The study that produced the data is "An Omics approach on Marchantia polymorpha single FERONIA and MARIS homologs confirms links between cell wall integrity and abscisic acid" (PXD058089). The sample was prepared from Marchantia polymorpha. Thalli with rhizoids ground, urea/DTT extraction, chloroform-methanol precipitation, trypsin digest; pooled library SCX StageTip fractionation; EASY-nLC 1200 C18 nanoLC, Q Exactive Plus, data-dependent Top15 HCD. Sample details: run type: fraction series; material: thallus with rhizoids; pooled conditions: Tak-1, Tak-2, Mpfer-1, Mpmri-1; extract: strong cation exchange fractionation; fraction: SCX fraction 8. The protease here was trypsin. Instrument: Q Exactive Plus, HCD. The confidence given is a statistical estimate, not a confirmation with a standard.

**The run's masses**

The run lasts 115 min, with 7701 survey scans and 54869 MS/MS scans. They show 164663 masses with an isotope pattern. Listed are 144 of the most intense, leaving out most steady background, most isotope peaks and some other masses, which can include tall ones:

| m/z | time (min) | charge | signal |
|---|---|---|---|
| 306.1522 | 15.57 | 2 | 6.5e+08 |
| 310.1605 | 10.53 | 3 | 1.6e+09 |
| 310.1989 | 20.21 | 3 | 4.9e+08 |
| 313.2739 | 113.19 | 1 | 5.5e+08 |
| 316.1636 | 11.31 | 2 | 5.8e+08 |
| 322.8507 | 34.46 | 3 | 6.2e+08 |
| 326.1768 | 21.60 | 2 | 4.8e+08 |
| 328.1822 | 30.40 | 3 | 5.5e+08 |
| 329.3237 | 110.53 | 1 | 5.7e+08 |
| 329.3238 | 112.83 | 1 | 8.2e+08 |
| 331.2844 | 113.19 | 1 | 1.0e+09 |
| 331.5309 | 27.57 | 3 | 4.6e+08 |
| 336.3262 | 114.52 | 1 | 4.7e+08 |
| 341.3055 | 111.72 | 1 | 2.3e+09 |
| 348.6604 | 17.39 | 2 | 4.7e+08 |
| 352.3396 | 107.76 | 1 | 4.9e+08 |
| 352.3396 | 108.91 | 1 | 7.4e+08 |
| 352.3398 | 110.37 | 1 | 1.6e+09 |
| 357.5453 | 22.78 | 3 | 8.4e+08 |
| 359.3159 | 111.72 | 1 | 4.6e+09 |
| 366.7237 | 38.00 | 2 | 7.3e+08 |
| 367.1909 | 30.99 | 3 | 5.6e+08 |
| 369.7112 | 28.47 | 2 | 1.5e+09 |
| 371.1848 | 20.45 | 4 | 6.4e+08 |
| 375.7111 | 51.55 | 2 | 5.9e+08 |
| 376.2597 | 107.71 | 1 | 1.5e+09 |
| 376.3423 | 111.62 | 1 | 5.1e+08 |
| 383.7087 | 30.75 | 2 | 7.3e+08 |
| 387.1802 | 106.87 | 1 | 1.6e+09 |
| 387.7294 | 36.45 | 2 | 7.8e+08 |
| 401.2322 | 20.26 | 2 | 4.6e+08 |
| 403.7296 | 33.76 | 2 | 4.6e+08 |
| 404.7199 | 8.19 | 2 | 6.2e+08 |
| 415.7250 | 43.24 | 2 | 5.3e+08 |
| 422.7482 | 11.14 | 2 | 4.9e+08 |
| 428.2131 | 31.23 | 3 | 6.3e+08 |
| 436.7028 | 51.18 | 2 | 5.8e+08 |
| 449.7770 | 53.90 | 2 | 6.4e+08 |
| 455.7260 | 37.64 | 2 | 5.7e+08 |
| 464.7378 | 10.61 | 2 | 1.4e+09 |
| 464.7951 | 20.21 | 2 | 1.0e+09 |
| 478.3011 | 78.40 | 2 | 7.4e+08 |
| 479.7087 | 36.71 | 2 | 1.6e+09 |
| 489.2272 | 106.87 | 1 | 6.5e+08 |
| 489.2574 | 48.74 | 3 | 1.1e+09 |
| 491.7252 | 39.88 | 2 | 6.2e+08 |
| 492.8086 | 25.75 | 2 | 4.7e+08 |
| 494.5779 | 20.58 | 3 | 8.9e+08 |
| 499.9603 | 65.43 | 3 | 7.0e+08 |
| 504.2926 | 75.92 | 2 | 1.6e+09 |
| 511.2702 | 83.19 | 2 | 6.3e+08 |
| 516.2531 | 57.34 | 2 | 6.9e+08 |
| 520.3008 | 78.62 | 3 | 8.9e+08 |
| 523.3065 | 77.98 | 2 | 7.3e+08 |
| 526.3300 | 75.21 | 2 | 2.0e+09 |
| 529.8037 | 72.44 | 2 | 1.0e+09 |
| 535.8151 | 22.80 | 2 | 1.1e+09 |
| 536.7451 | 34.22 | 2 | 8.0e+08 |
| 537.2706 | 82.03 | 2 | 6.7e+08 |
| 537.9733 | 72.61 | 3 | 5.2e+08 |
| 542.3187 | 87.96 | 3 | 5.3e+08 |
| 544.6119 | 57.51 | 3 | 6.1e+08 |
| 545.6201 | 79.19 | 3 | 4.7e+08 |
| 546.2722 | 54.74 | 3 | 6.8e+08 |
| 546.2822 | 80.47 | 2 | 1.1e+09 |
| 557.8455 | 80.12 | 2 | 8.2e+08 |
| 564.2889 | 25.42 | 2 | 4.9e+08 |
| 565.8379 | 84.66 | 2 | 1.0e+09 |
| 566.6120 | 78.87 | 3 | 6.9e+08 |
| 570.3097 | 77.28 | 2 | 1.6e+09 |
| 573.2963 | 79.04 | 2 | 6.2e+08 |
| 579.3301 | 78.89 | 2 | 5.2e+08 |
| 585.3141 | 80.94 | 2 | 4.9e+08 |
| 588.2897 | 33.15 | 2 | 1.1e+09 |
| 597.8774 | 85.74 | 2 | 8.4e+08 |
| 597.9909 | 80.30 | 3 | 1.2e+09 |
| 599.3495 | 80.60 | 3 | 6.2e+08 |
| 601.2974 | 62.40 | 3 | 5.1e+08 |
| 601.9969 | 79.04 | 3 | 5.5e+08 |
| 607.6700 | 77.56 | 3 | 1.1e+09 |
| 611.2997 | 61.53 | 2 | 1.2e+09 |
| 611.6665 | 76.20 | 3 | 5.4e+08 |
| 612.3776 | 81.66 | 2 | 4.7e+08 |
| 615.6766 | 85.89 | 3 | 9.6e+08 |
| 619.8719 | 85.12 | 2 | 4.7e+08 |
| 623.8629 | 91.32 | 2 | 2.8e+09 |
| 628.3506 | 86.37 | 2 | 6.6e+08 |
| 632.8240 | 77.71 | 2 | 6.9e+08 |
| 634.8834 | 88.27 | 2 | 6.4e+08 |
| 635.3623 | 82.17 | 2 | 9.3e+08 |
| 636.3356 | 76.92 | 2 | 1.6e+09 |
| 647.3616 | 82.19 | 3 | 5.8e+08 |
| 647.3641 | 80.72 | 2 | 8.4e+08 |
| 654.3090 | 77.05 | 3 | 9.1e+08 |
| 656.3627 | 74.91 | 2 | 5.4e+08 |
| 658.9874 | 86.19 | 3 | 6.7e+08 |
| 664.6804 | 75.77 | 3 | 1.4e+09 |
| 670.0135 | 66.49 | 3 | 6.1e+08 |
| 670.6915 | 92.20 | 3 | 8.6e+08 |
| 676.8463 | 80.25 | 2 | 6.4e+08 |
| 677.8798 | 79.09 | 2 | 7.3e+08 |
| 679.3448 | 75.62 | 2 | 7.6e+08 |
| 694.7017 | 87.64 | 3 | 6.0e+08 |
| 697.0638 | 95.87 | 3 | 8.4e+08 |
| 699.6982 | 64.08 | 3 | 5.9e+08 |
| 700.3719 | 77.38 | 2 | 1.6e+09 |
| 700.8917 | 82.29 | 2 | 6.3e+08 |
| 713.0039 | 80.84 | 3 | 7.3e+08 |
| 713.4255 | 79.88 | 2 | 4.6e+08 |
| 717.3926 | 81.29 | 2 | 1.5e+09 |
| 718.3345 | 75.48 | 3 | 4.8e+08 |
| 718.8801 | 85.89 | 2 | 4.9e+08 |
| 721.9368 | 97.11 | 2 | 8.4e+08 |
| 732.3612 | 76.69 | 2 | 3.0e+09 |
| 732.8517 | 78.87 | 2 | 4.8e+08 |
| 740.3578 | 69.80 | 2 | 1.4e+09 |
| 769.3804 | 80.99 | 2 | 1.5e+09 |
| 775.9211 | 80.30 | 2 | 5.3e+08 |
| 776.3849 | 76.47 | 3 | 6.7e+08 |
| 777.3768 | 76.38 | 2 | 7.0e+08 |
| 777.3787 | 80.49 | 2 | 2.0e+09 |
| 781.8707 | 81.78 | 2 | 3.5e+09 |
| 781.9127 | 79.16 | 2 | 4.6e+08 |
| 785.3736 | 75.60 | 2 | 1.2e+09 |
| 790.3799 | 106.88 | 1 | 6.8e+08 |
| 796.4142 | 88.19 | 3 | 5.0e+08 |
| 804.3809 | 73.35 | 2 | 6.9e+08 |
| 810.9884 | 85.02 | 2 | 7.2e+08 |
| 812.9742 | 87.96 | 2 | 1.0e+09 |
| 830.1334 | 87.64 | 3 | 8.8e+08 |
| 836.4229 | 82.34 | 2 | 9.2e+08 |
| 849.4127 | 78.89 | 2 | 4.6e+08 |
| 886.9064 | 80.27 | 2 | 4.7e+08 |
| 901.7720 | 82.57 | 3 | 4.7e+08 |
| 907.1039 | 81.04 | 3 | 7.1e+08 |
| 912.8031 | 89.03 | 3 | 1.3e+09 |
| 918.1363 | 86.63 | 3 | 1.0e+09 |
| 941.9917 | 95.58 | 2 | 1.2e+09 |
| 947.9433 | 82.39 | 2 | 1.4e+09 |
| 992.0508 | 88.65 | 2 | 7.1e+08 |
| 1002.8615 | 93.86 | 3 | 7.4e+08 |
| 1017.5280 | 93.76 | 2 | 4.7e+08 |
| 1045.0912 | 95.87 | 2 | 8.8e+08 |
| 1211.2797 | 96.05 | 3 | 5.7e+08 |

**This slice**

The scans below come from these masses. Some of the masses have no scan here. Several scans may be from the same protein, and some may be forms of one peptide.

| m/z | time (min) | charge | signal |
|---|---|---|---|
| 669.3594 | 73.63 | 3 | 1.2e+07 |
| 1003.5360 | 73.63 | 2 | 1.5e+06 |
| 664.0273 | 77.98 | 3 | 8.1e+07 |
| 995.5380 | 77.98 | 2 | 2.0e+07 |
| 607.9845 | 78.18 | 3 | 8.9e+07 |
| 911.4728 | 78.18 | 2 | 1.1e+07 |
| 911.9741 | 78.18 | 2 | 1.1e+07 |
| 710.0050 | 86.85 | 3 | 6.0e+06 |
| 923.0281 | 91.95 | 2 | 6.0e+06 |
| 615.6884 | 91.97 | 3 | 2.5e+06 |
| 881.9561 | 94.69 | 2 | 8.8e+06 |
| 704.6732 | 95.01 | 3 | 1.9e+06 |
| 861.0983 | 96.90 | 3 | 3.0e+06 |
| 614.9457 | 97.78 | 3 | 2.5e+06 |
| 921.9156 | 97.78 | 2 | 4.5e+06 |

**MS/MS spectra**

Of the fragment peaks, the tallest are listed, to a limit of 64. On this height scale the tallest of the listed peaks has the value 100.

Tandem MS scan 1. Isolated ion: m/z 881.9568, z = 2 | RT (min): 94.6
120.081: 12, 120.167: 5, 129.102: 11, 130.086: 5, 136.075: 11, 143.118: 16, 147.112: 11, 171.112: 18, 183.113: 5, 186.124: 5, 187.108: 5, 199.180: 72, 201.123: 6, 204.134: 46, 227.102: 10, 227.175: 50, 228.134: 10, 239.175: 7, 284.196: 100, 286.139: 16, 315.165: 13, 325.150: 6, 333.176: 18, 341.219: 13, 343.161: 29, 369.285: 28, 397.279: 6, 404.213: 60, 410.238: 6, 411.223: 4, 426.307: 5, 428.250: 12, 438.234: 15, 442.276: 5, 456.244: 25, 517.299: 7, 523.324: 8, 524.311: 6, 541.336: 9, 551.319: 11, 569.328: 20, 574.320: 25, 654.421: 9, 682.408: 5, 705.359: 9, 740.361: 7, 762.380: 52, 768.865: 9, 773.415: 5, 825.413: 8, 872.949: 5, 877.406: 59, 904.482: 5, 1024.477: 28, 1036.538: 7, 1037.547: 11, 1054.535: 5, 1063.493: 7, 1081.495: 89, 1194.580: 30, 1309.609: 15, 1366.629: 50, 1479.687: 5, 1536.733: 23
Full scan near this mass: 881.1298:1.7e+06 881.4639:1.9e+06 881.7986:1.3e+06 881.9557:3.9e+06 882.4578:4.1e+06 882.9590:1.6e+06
What each peak is: 120.081: Imm-F; 129.102: y1-H2O; 130.086: y1-NH3; 143.118: internal LG-CO; 147.112: y1; 171.112: internal LG; 186.124: y2-H2O; 187.108: y2-NH3; 199.180: a2; 204.134: y2; 227.175: b2; 228.134: internal GLG; 284.196: b3; 286.139: internal LGD; 315.165: y3-H2O; 333.176: y3; 341.219: internal LGLG; 343.161: internal GLGD; 369.285: a4; 397.279: b4; 404.213: y4; 517.299: y5; 541.336: a6; 551.319: b6-H2O; 569.328: b6; 574.320: y6; 654.421: a7; 682.408: b7; 705.359: y7; 740.361: y15++; 762.380: y8; 768.865: y16++; 825.413: y17++; 872.949: parent-H2O++; 877.406: y9; 1024.477: y10; 1063.493: y11-H2O; 1081.495: y11; 1194.580: y12; 1309.609: y13; 1366.629: y14; 1536.733: y16
Putative peptide: ILGLGDLGFN(deam)GMGIAEGK (confident, 99%)
From: Malic enzyme (Mp_7g17310, A0AAF6C0Q8)

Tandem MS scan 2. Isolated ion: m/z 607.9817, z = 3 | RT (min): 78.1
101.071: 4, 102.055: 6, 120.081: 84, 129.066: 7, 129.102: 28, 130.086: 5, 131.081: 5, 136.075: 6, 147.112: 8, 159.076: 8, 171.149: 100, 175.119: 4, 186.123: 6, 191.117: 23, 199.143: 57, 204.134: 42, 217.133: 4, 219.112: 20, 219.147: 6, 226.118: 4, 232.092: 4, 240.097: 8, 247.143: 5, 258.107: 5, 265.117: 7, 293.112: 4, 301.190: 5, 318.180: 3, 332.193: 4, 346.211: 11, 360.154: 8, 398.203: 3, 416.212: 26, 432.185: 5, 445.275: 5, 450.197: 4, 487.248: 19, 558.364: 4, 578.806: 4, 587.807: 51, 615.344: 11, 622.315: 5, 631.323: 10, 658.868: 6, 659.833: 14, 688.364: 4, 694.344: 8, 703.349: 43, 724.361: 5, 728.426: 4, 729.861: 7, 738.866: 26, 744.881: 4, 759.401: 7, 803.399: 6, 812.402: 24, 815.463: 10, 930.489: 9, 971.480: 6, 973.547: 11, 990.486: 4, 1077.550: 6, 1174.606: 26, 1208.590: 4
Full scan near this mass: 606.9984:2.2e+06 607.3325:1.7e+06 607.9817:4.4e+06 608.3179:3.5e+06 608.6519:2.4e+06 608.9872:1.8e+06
What each peak is: 120.081: Imm-F; 129.102: y1-H2O; 130.086: y1-NH3; 131.081: internal AS-CO; 147.112: y1; 159.076: internal AS; 171.149: a2; 186.123: y2-H2O; 191.117: internal FA-CO; 199.143: b2; 204.134: y2; 219.112: internal FA; 219.147: internal VF-CO; 232.092: internal SGS; 247.143: internal VF; 318.180: internal VFA; 346.211: b3; 360.154: internal PFD; 398.203: y4-H2O; 416.212: y4; 487.248: y5; 578.806: y11-H2O++; 587.807: y11++; 615.344: y6; 622.315: y12-H2O++; 631.323: y12++; 659.833: y13++; 688.364: internal PFDSLK; 694.344: y14-H2O++; 703.349: y14++; 728.426: y7; 729.861: y15-H2O++; 738.866: y15++; 803.399: y16-H2O++; 812.402: y16++; 815.463: y8; 930.489: y9; 1077.550: y10; 1174.606: y11
Putative peptide: VVFASGSPFDSLKAPDGK (confident, 99%)
From: Malic enzyme (Mp_7g17310, A0AAF6C0Q8)

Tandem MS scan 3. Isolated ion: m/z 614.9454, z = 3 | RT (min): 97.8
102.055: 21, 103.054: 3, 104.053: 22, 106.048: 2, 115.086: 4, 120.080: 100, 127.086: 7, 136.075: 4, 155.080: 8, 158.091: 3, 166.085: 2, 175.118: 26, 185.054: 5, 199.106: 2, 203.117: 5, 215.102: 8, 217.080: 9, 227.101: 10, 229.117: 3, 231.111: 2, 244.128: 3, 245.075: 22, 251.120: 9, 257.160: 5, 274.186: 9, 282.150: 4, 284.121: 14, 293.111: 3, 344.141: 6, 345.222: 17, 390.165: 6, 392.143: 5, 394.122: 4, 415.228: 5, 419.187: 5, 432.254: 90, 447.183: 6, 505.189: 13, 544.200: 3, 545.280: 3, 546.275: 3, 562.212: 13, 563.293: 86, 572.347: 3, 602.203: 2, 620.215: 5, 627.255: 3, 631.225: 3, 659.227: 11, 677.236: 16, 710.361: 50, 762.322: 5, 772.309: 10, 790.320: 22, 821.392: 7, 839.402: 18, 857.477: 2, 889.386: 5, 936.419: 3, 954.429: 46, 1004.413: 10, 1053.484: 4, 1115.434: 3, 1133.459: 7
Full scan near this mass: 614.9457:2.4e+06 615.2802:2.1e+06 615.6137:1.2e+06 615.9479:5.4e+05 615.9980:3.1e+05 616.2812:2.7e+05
What each peak is: 102.055: Imm-E; 104.053: Imm-M; 120.080: Imm-F; 127.086: a2; 136.075: Imm-Y; 155.080: b2; 158.091: y1-NH3; 175.118: y1; 199.106: internal PE-CO; 215.102: internal VD; 217.080: internal DE-CO; 227.101: internal PE; 229.117: internal DL; 245.075: internal DE; 257.160: y2-NH3; 274.186: y2; 282.150: y5++; 284.121: b3; 293.111: internal EY; 344.141: internal DDL; 345.222: y3; 390.165: internal PEY; 392.143: internal DEF; 394.122: internal YDD; 415.228: y4-NH3; 419.187: a4; 432.254: y4; 447.183: b4; 505.189: internal PEYD; 544.200: b5-H2O; 545.280: y5-H2O; 562.212: b5; 563.293: y5; 620.215: internal PEYDD; 659.227: b6-H2O; 677.236: b6; 710.361: y6; 762.322: a7; 772.309: b7-H2O; 790.320: b7; 821.392: y7-H2O; 839.402: y7; 889.386: b8; 936.419: y8-H2O; 954.429: y8; 1004.413: b9; 1133.459: b10
Putative peptide: GPEYDDLVDEFMSAVR (confident, 99%)
From: Malic enzyme (Mp_7g17310, A0AAF6C0Q8)

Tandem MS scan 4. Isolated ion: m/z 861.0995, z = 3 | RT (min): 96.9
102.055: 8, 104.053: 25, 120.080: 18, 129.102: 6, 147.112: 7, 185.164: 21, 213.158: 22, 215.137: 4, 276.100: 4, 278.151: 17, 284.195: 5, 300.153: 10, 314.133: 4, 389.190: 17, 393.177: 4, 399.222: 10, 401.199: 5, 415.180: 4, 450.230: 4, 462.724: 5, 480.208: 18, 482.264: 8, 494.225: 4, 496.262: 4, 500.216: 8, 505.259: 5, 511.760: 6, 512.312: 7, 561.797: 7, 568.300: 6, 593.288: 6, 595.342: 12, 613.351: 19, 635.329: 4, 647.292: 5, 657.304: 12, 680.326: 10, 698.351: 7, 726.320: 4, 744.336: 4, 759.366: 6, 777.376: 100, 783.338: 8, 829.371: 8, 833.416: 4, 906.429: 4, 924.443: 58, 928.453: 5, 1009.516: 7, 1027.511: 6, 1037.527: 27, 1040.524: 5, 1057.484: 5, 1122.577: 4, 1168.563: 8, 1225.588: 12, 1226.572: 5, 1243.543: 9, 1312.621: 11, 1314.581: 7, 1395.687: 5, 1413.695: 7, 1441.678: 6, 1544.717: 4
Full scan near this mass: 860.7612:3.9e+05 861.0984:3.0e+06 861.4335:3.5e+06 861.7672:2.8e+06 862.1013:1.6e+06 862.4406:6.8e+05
What each peak is: 102.055: Imm-E; 104.053: Imm-M; 120.080: Imm-F; 129.102: y1-H2O; 147.112: y1; 185.164: a2; 213.158: b2; 215.137: internal LT; 276.100: internal SGM; 278.151: y2; 284.195: b3; 300.153: internal LAD; 314.133: internal PES; 389.190: y7++; 393.177: y3; 399.222: b4; 401.199: internal ADLT; 415.180: internal TPES; 462.724: y8++; 480.208: y4; 593.288: y5; 595.342: b6-H2O; 613.351: b6; 657.304: internal PESTLE; 680.326: y6; 759.366: y7-H2O; 777.376: y7; 906.429: y8-H2O; 924.443: y8; 1009.516: b10-H2O; 1037.527: y9; 1168.563: y10; 1225.588: y11; 1312.621: y12; 1395.687: b14-H2O; 1413.695: b14
Putative peptide: VLADLTPESTLESGMLFPSISDMK (confident, 99%)
From: Malic enzyme (Mp_7g17310, A0AAF6C0Q8)

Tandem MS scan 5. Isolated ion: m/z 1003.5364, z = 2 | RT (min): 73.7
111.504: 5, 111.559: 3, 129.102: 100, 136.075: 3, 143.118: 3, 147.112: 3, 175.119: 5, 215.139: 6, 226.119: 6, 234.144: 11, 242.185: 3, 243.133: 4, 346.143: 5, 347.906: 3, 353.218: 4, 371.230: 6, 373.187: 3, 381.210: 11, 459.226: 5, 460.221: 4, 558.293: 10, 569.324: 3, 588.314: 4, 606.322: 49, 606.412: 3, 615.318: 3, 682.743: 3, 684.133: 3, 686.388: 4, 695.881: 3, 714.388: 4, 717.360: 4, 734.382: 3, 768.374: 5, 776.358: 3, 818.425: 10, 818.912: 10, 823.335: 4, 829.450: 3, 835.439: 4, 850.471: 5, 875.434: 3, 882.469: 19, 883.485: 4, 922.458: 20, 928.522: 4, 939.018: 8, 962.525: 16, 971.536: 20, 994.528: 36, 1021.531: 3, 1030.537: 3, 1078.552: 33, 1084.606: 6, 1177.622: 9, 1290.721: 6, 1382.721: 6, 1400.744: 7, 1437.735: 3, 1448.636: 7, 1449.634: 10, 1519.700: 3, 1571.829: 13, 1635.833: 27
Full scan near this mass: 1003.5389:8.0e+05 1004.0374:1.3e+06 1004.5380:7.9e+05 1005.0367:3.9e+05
What each peak is: 129.102: y1-H2O; 147.112: y1; 215.139: a2; 226.119: internal QP; 234.144: y2; 242.185: internal LK; 243.133: b2; 346.143: internal PTM(ox); 353.218: b3-H2O; 371.230: b3; 373.187: internal PGAF; 381.210: y3; 459.226: internal PTM(ox)L; 460.221: internal PGAFS; 558.293: internal PTM(ox)LV; 569.324: b5; 588.314: y6-H2O; 606.322: y6; 615.318: internal PTM(ox)LVG; 717.360: y7-NH3; 734.382: y7; 818.425: y16++; 829.450: b7; 835.439: y8; 850.471: y17-CH4SO++; 882.469: y17++; 922.458: y9; 928.522: b8; 939.018: y18++; 971.536: parent-CH4SO++; 994.528: parent-H2O++; 1021.531: y10; 1078.552: y11; 1084.606: b10; 1177.622: y12; 1290.721: y13; 1382.721: b13-H2O; 1400.744: b13; 1437.735: y14; 1635.833: y16
Putative peptide: ELKPTM(ox)LVGVSTQPGAFSK (confident, 99%)
From: Malic enzyme (Mp_7g17310, A0AAF6C0Q8)

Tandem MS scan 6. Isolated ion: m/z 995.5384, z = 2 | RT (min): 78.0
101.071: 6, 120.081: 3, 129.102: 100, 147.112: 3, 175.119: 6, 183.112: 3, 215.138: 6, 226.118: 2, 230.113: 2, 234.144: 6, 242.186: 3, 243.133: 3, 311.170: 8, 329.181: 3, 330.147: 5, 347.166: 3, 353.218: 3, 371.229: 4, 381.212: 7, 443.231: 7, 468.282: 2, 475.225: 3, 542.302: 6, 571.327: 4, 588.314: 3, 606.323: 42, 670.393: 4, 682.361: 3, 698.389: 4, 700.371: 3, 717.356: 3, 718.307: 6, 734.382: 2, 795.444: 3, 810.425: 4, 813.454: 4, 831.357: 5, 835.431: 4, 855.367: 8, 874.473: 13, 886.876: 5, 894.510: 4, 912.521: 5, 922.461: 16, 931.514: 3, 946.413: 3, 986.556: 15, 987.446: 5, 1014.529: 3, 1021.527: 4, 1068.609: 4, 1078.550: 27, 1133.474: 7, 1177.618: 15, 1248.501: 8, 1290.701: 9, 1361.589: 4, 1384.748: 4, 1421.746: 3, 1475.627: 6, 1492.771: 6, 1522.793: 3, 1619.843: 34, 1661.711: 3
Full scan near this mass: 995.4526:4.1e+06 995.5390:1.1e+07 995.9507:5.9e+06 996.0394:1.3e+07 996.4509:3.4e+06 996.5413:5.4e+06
Against scan 5, the neutral mass is about 16.00 Da lighter. Recurring here: scan 5's y6, y7, y8, y9, y10, y11, y12 and y13. Shifted by that mass: that scan's b7 to 813.454, b8 to 912.521, b10 to 1068.609, b13 to 1384.748, y14 to 1421.746.
What each peak is: 101.071: Imm-Q; 120.081: Imm-F; 129.102: y1-H2O; 147.112: y1; 215.138: a2; 226.118: internal QP; 230.113: internal TQ; 234.144: y2; 242.186: internal LK; 243.133: b2; 330.147: internal PTM; 353.218: b3-H2O; 371.229: b3; 381.212: y3; 443.231: internal PTML; 468.282: b4; 542.302: internal PTMLV; 588.314: y6-H2O; 606.323: y6; 682.361: b6-H2O; 700.371: b6; 717.356: y7-NH3; 734.382: y7; 795.444: b7-H2O; 810.425: y16++; 813.454: b7; 835.431: y8; 874.473: y17++; 894.510: b8-H2O; 912.521: b8; 922.461: y9; 1021.527: y10; 1068.609: b10; 1078.550: y11; 1177.618: y12; 1290.701: y13; 1384.748: b13; 1421.746: y14; 1522.793: y15; 1619.843: y16
Putative peptide: ELKPTMLVGVSTQPGAFSK (confident, 99%)
From: Malic enzyme (Mp_7g17310, A0AAF6C0Q8)

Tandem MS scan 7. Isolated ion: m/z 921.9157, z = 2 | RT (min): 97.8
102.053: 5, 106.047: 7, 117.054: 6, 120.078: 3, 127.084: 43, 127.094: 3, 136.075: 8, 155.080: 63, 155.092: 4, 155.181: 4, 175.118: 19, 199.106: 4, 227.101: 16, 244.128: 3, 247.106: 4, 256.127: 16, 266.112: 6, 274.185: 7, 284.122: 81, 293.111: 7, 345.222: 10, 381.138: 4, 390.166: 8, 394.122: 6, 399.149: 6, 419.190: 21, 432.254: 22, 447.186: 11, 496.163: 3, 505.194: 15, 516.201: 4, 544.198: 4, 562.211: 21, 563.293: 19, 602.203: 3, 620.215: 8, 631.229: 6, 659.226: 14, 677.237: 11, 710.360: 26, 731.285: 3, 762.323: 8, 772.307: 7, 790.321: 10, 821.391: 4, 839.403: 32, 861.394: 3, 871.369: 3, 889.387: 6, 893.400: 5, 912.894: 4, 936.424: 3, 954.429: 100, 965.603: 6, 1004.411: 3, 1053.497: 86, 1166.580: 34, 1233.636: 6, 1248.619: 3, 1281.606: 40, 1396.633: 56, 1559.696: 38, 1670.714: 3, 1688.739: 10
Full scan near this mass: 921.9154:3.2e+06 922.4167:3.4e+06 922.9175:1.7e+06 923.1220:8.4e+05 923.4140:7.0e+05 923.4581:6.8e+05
Same neutral mass as scan 3, at another charge and at about the same time. Shared peaks include that scan's y1, y2, y3, y4, y5, y6, y7 and y8.
What each peak is: 102.053: Imm-E; 120.078: Imm-F; 127.084: a2; 136.075: Imm-Y; 155.080: b2; 175.118: y1; 199.106: internal PE-CO; 227.101: internal PE; 256.127: a3; 266.112: b3-H2O; 274.185: y2; 284.122: b3; 293.111: internal EY; 345.222: y3; 390.166: internal PEY; 394.122: internal YDD; 419.190: a4; 432.254: y4; 447.186: b4; 544.198: b5-H2O; 562.211: b5; 563.293: y5; 620.215: internal PEYDD; 659.226: b6-H2O; 677.237: b6; 710.360: y6; 762.323: a7; 772.307: b7-H2O; 790.321: b7; 821.391: y7-H2O; 839.403: y7; 861.394: a8; 871.369: b8-H2O; 889.387: b8; 893.400: y15++; 936.424: y8-H2O; 954.429: y8; 1004.411: b9; 1053.497: y9; 1166.580: y10; 1281.606: y11; 1396.633: y12; 1559.696: y13; 1670.714: y14-H2O; 1688.739: y14
Putative peptide: GPEYDDLVDEFMSAVR (confident, 99%)
From: Malic enzyme (Mp_7g17310, A0AAF6C0Q8)

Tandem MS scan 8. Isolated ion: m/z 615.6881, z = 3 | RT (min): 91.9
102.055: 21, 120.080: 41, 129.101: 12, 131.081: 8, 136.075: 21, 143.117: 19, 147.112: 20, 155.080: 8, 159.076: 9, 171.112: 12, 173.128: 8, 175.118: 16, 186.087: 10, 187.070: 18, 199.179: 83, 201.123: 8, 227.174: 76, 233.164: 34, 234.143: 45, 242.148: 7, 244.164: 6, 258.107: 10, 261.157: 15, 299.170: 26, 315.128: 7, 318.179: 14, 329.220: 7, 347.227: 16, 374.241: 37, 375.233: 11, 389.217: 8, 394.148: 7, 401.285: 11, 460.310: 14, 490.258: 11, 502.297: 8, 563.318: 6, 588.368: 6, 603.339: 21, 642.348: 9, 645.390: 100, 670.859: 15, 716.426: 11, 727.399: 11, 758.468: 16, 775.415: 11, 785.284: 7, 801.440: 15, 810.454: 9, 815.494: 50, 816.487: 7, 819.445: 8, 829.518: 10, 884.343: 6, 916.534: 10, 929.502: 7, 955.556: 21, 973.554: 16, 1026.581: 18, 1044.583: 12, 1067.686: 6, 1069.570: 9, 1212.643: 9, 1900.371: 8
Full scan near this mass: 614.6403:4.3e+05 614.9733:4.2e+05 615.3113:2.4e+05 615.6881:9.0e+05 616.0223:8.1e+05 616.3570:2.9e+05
What each peak is: 102.055: Imm-E; 120.080: Imm-F; 129.101: y1-H2O; 131.081: internal GT-CO; 143.117: internal LG-CO; 147.112: y1; 159.076: internal GT; 171.112: internal LG; 173.128: internal IS-CO; 186.087: internal GQ; 187.070: internal GE; 199.179: a2; 201.123: internal IS; 227.174: b2; 233.164: internal LF-CO; 234.143: y2; 242.148: internal QL; 258.107: internal AGE; 261.157: internal LF; 299.170: internal IGQ; 315.128: internal GAGE; 318.179: internal FLG; 329.220: y3-H2O; 347.227: y3; 374.241: b3; 389.217: internal FLGA; 460.310: y4; 588.368: y5; 642.348: y14-H2O++; 645.390: y6; 670.859: y15-H2O++; 727.399: y16-H2O++; 758.468: y7; 801.440: b8; 815.494: y8; 916.534: y9; 929.502: b10; 955.556: y10-H2O; 973.554: y10; 1026.581: y11-H2O; 1069.570: b12-H2O; 1212.643: y13-H2O
Putative peptide: ILFLGAGEAGTGIGQLISK (confident, 99%)
From: Malic enzyme (Mp_7g17310, A0AAF6C0Q8)

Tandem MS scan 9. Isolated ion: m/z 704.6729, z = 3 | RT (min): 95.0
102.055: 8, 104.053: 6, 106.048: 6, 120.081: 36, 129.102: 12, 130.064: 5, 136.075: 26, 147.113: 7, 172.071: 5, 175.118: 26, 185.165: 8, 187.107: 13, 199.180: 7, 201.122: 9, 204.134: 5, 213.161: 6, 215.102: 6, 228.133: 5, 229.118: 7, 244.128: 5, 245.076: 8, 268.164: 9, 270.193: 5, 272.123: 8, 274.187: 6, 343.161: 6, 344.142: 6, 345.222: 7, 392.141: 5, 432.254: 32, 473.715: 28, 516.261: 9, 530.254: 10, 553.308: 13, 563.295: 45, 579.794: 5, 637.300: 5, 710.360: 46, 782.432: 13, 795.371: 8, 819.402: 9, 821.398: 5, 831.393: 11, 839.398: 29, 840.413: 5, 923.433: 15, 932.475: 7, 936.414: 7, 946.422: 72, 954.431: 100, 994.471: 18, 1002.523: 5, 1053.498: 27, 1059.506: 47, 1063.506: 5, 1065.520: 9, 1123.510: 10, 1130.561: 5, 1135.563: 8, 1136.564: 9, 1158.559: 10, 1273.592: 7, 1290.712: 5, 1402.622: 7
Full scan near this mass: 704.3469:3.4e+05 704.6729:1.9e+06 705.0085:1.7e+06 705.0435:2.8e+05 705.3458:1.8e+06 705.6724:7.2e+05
Compared with scan 7, this peptide measures about 269.18 Da heavier. Recurring here: that scan's y2, y3, y4, y5, y6, y7, y8 and y9. Moved by the same mass: scan 7's b3 to 553.308 (b5 here), b5 to 831.393 (b7 here), b6 to 946.422 (b8 here), b7 to 1059.506 (b9 here), b8 to 1158.559 (b10 here).
What each peak is: 102.055: Imm-E; 104.053: Imm-M; 120.081: Imm-F; 136.075: Imm-Y; 175.118: y1; 185.165: internal LV-CO; 187.107: internal VD-CO; 201.122: internal DL-CO; 213.161: internal LV; 215.102: internal VD; 229.118: internal DL; 245.076: internal DE; 270.193: b2; 274.187: y2; 344.142: internal DDL; 345.222: y3; 392.141: internal DEF; 432.254: y4; 473.715: b8++; 530.254: b9++; 553.308: b5; 563.295: y5; 579.794: b10++; 637.300: b11++; 710.360: y6; 821.398: y7-H2O; 831.393: b7; 839.398: y7; 936.414: y8-H2O; 946.422: b8; 954.431: y8; 1053.498: y9; 1059.506: b9; 1158.559: b10; 1273.592: b11; 1402.622: b12
Putative peptide: LRGPEYDDLVDEFMSAVR (confident, 99%)
From: Malic enzyme (Mp_7g17310, A0AAF6C0Q8)

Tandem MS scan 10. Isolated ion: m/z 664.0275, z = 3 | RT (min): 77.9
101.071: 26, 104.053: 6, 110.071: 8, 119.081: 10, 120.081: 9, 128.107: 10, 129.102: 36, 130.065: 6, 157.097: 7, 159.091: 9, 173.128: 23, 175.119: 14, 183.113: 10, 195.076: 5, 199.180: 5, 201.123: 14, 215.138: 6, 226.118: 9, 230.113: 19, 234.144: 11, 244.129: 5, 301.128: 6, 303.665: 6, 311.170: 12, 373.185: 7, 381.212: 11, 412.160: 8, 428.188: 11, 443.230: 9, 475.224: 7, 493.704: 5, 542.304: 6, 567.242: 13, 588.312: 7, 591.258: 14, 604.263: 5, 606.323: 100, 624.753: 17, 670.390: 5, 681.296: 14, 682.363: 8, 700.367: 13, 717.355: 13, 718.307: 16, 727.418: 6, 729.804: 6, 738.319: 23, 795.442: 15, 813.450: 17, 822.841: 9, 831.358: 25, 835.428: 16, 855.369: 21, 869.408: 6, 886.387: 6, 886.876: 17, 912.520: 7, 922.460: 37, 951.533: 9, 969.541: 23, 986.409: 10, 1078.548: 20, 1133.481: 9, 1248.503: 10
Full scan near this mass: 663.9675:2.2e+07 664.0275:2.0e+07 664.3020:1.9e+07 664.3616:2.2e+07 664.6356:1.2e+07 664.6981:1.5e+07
Same neutral mass as scan 6, in a different charge state and at about the same time. Recurring here: scan 6's b7, b8, y2, y3, y6, y8, y9 and y11.
What each peak is: 101.071: Imm-Q; 104.053: Imm-M; 120.081: Imm-F; 129.102: y1-H2O; 215.138: a2; 226.118: internal PGA; 234.144: y2; 244.129: internal GVS; 303.665: y6++; 373.185: internal PGAF; 381.212: y3; 443.230: internal PTML; 588.312: y6-H2O; 606.323: y6; 682.363: b6-H2O; 700.367: b6; 717.355: y7-NH3; 795.442: b7-H2O; 813.450: b7; 835.428: y8; 912.520: b8; 922.460: y9; 951.533: b9-H2O; 969.541: b9; 1078.548: y11
Putative peptide: ELKPTMLVGVSTQPGAFSK (confident, 99%)
From: Malic enzyme (Mp_7g17310, A0AAF6C0Q8)
Likely co-fragmented peptide: VTQWNLDFMHNEQGDR (3+, m/z 663.97): 175.119: y1; 201.123: b2; 475.224: y4; 604.263: y5; 718.307: y6; 855.369: y7; 986.409: y8; 1133.481: y9; 1248.503: y10

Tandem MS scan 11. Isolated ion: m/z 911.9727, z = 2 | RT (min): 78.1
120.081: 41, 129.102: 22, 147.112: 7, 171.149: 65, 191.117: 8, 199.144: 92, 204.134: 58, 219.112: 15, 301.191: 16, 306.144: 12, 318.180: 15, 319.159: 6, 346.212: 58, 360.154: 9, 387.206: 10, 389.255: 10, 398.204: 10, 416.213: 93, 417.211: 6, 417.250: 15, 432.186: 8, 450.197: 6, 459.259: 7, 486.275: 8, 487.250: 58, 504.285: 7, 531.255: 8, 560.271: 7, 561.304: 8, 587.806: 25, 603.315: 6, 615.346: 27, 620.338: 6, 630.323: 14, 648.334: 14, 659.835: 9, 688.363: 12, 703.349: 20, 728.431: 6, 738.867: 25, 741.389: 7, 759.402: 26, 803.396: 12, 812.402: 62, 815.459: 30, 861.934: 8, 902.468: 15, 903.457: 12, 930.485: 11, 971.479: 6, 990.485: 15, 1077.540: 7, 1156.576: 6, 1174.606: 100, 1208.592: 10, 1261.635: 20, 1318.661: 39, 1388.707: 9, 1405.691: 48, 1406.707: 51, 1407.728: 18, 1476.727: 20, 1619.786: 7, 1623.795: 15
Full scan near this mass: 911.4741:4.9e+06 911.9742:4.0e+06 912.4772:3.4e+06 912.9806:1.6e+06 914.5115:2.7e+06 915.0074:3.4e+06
What each peak is: 120.081: Imm-F; 129.102: y1-H2O; 147.112: y1; 171.149: a2; 191.117: internal FA-CO; 199.144: b2; 204.134: y2; 219.112: internal FA; 306.144: internal FAS; 318.180: internal VFA; 319.159: y3; 346.212: b3; 360.154: internal PFD; 389.255: a4; 398.204: y4-H2O; 416.213: y4; 417.250: b4; 487.250: y5; 504.285: b5; 560.271: internal PFDSL; 561.304: b6; 587.806: y11++; 615.346: y6; 620.338: a7; 630.323: b7-H2O; 648.334: b7; 659.835: y13++; 688.363: internal PFDSLK; 703.349: y14++; 728.431: y7; 738.867: y15++; 803.396: y16-H2O++; 812.402: y16++; 815.459: y8; 861.934: y17++; 902.468: parent-H2O++; 930.485: y9; 1174.606: y11; 1261.635: y12; 1318.661: y13; 1388.707: b14-H2O; 1405.691: y14; 1476.727: y15; 1623.795: y16
Putative peptide: VVFASGSPFDSLKAPDGK via the M+1 peak (confident, 99%)
From: Malic enzyme (Mp_7g17310, A0AAF6C0Q8)

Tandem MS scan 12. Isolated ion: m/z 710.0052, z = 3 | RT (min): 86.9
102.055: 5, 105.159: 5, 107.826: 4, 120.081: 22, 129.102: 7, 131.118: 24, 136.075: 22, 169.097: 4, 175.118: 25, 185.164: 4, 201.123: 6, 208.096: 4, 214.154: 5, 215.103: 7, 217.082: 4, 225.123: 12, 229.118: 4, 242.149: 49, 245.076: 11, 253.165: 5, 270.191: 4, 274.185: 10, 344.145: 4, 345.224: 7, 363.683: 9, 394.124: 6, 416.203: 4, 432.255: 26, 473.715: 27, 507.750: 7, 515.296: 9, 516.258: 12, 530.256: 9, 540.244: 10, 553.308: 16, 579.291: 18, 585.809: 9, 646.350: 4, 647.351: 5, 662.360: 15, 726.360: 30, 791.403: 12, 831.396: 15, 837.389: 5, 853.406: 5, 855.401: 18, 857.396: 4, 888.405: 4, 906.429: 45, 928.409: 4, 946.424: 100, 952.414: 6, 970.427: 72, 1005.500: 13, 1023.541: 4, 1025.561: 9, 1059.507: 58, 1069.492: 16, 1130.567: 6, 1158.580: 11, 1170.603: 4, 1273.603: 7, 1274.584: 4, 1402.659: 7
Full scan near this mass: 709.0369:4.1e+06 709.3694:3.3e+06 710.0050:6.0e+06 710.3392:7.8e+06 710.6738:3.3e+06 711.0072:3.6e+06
Compared with scan 9, this peptide measures about 16.00 Da heavier. Recurring here: scan 9's b9, b9++, b10, b11, y1, y2, y3 and y4. Moved by the same mass: that scan's y5 to 579.291, y6 to 726.360, y7 to 855.401, y8 to 970.427, y9 to 1069.492.
What each peak is: 102.055: Imm-E; 120.081: Imm-F; 136.075: Imm-Y; 175.118: y1; 201.123: internal DL-CO; 215.103: internal VD; 217.082: internal DE-CO; 229.118: internal DL; 245.076: internal DE; 253.165: b2-NH3; 270.191: b2; 274.185: y2; 344.145: internal DDL; 345.224: y3; 363.683: y6++; 394.124: internal YDD; 416.203: b7++; 432.255: y4; 473.715: b8++; 515.296: y5-CH4SO; 530.256: b9++; 553.308: b5; 579.291: y5; 662.360: y6-CH4SO; 726.360: y6; 791.403: y7-CH4SO; 831.396: b7; 837.389: y7-H2O; 855.401: y7; 906.429: y8-CH4SO; 928.409: b8-H2O; 946.424: b8; 952.414: y8-H2O; 970.427: y8; 1005.500: y9-CH4SO; 1059.507: b9; 1069.492: y9; 1158.580: b10; 1273.603: b11; 1402.659: b12
Putative peptide: LRGPEYDDLVDEFM(ox)SAVR (confident, 99%)
From: Malic enzyme (Mp_7g17310, A0AAF6C0Q8)

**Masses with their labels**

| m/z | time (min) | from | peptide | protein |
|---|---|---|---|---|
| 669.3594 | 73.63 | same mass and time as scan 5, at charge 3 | ELKPTM(ox)LVGVSTQPGAFSK | Malic enzyme (A0AAF6C0Q8) |
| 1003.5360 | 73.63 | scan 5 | ELKPTM(ox)LVGVSTQPGAFSK | Malic enzyme (A0AAF6C0Q8) |
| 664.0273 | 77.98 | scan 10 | ELKPTMLVGVSTQPGAFSK | Malic enzyme (A0AAF6C0Q8) |
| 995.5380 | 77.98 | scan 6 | ELKPTMLVGVSTQPGAFSK | Malic enzyme (A0AAF6C0Q8) |
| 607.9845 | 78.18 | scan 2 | VVFASGSPFDSLKAPDGK | Malic enzyme (A0AAF6C0Q8) |
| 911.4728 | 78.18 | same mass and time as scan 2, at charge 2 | VVFASGSPFDSLKAPDGK | Malic enzyme (A0AAF6C0Q8) |
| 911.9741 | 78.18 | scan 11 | VVFASGSPFDSLKAPDGK via the M+1 peak | Malic enzyme (A0AAF6C0Q8) |
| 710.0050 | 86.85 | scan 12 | LRGPEYDDLVDEFM(ox)SAVR | Malic enzyme (A0AAF6C0Q8) |
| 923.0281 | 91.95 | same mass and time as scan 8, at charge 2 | ILFLGAGEAGTGIGQLISK | Malic enzyme (A0AAF6C0Q8) |
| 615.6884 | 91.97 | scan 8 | ILFLGAGEAGTGIGQLISK | Malic enzyme (A0AAF6C0Q8) |
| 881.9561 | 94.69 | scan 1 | ILGLGDLGFN(deam)GMGIAEGK | Malic enzyme (A0AAF6C0Q8) |
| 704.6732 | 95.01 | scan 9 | LRGPEYDDLVDEFMSAVR | Malic enzyme (A0AAF6C0Q8) |
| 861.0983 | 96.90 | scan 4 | VLADLTPESTLESGMLFPSISDMK | Malic enzyme (A0AAF6C0Q8) |
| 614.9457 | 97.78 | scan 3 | GPEYDDLVDEFMSAVR | Malic enzyme (A0AAF6C0Q8) |
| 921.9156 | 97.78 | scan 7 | GPEYDDLVDEFMSAVR | Malic enzyme (A0AAF6C0Q8) |

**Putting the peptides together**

- Scans 1, 2, 3, 4, 5, 6, 7, 8, 9, 10, 11 and 12: 7 peptides of Malic enzyme (Mp_7g17310, A0AAF6C0Q8). These scans cover residues 105-122, 165-182, 245-263, 319-337, 377-394 and 433-456 of its 1019 residues.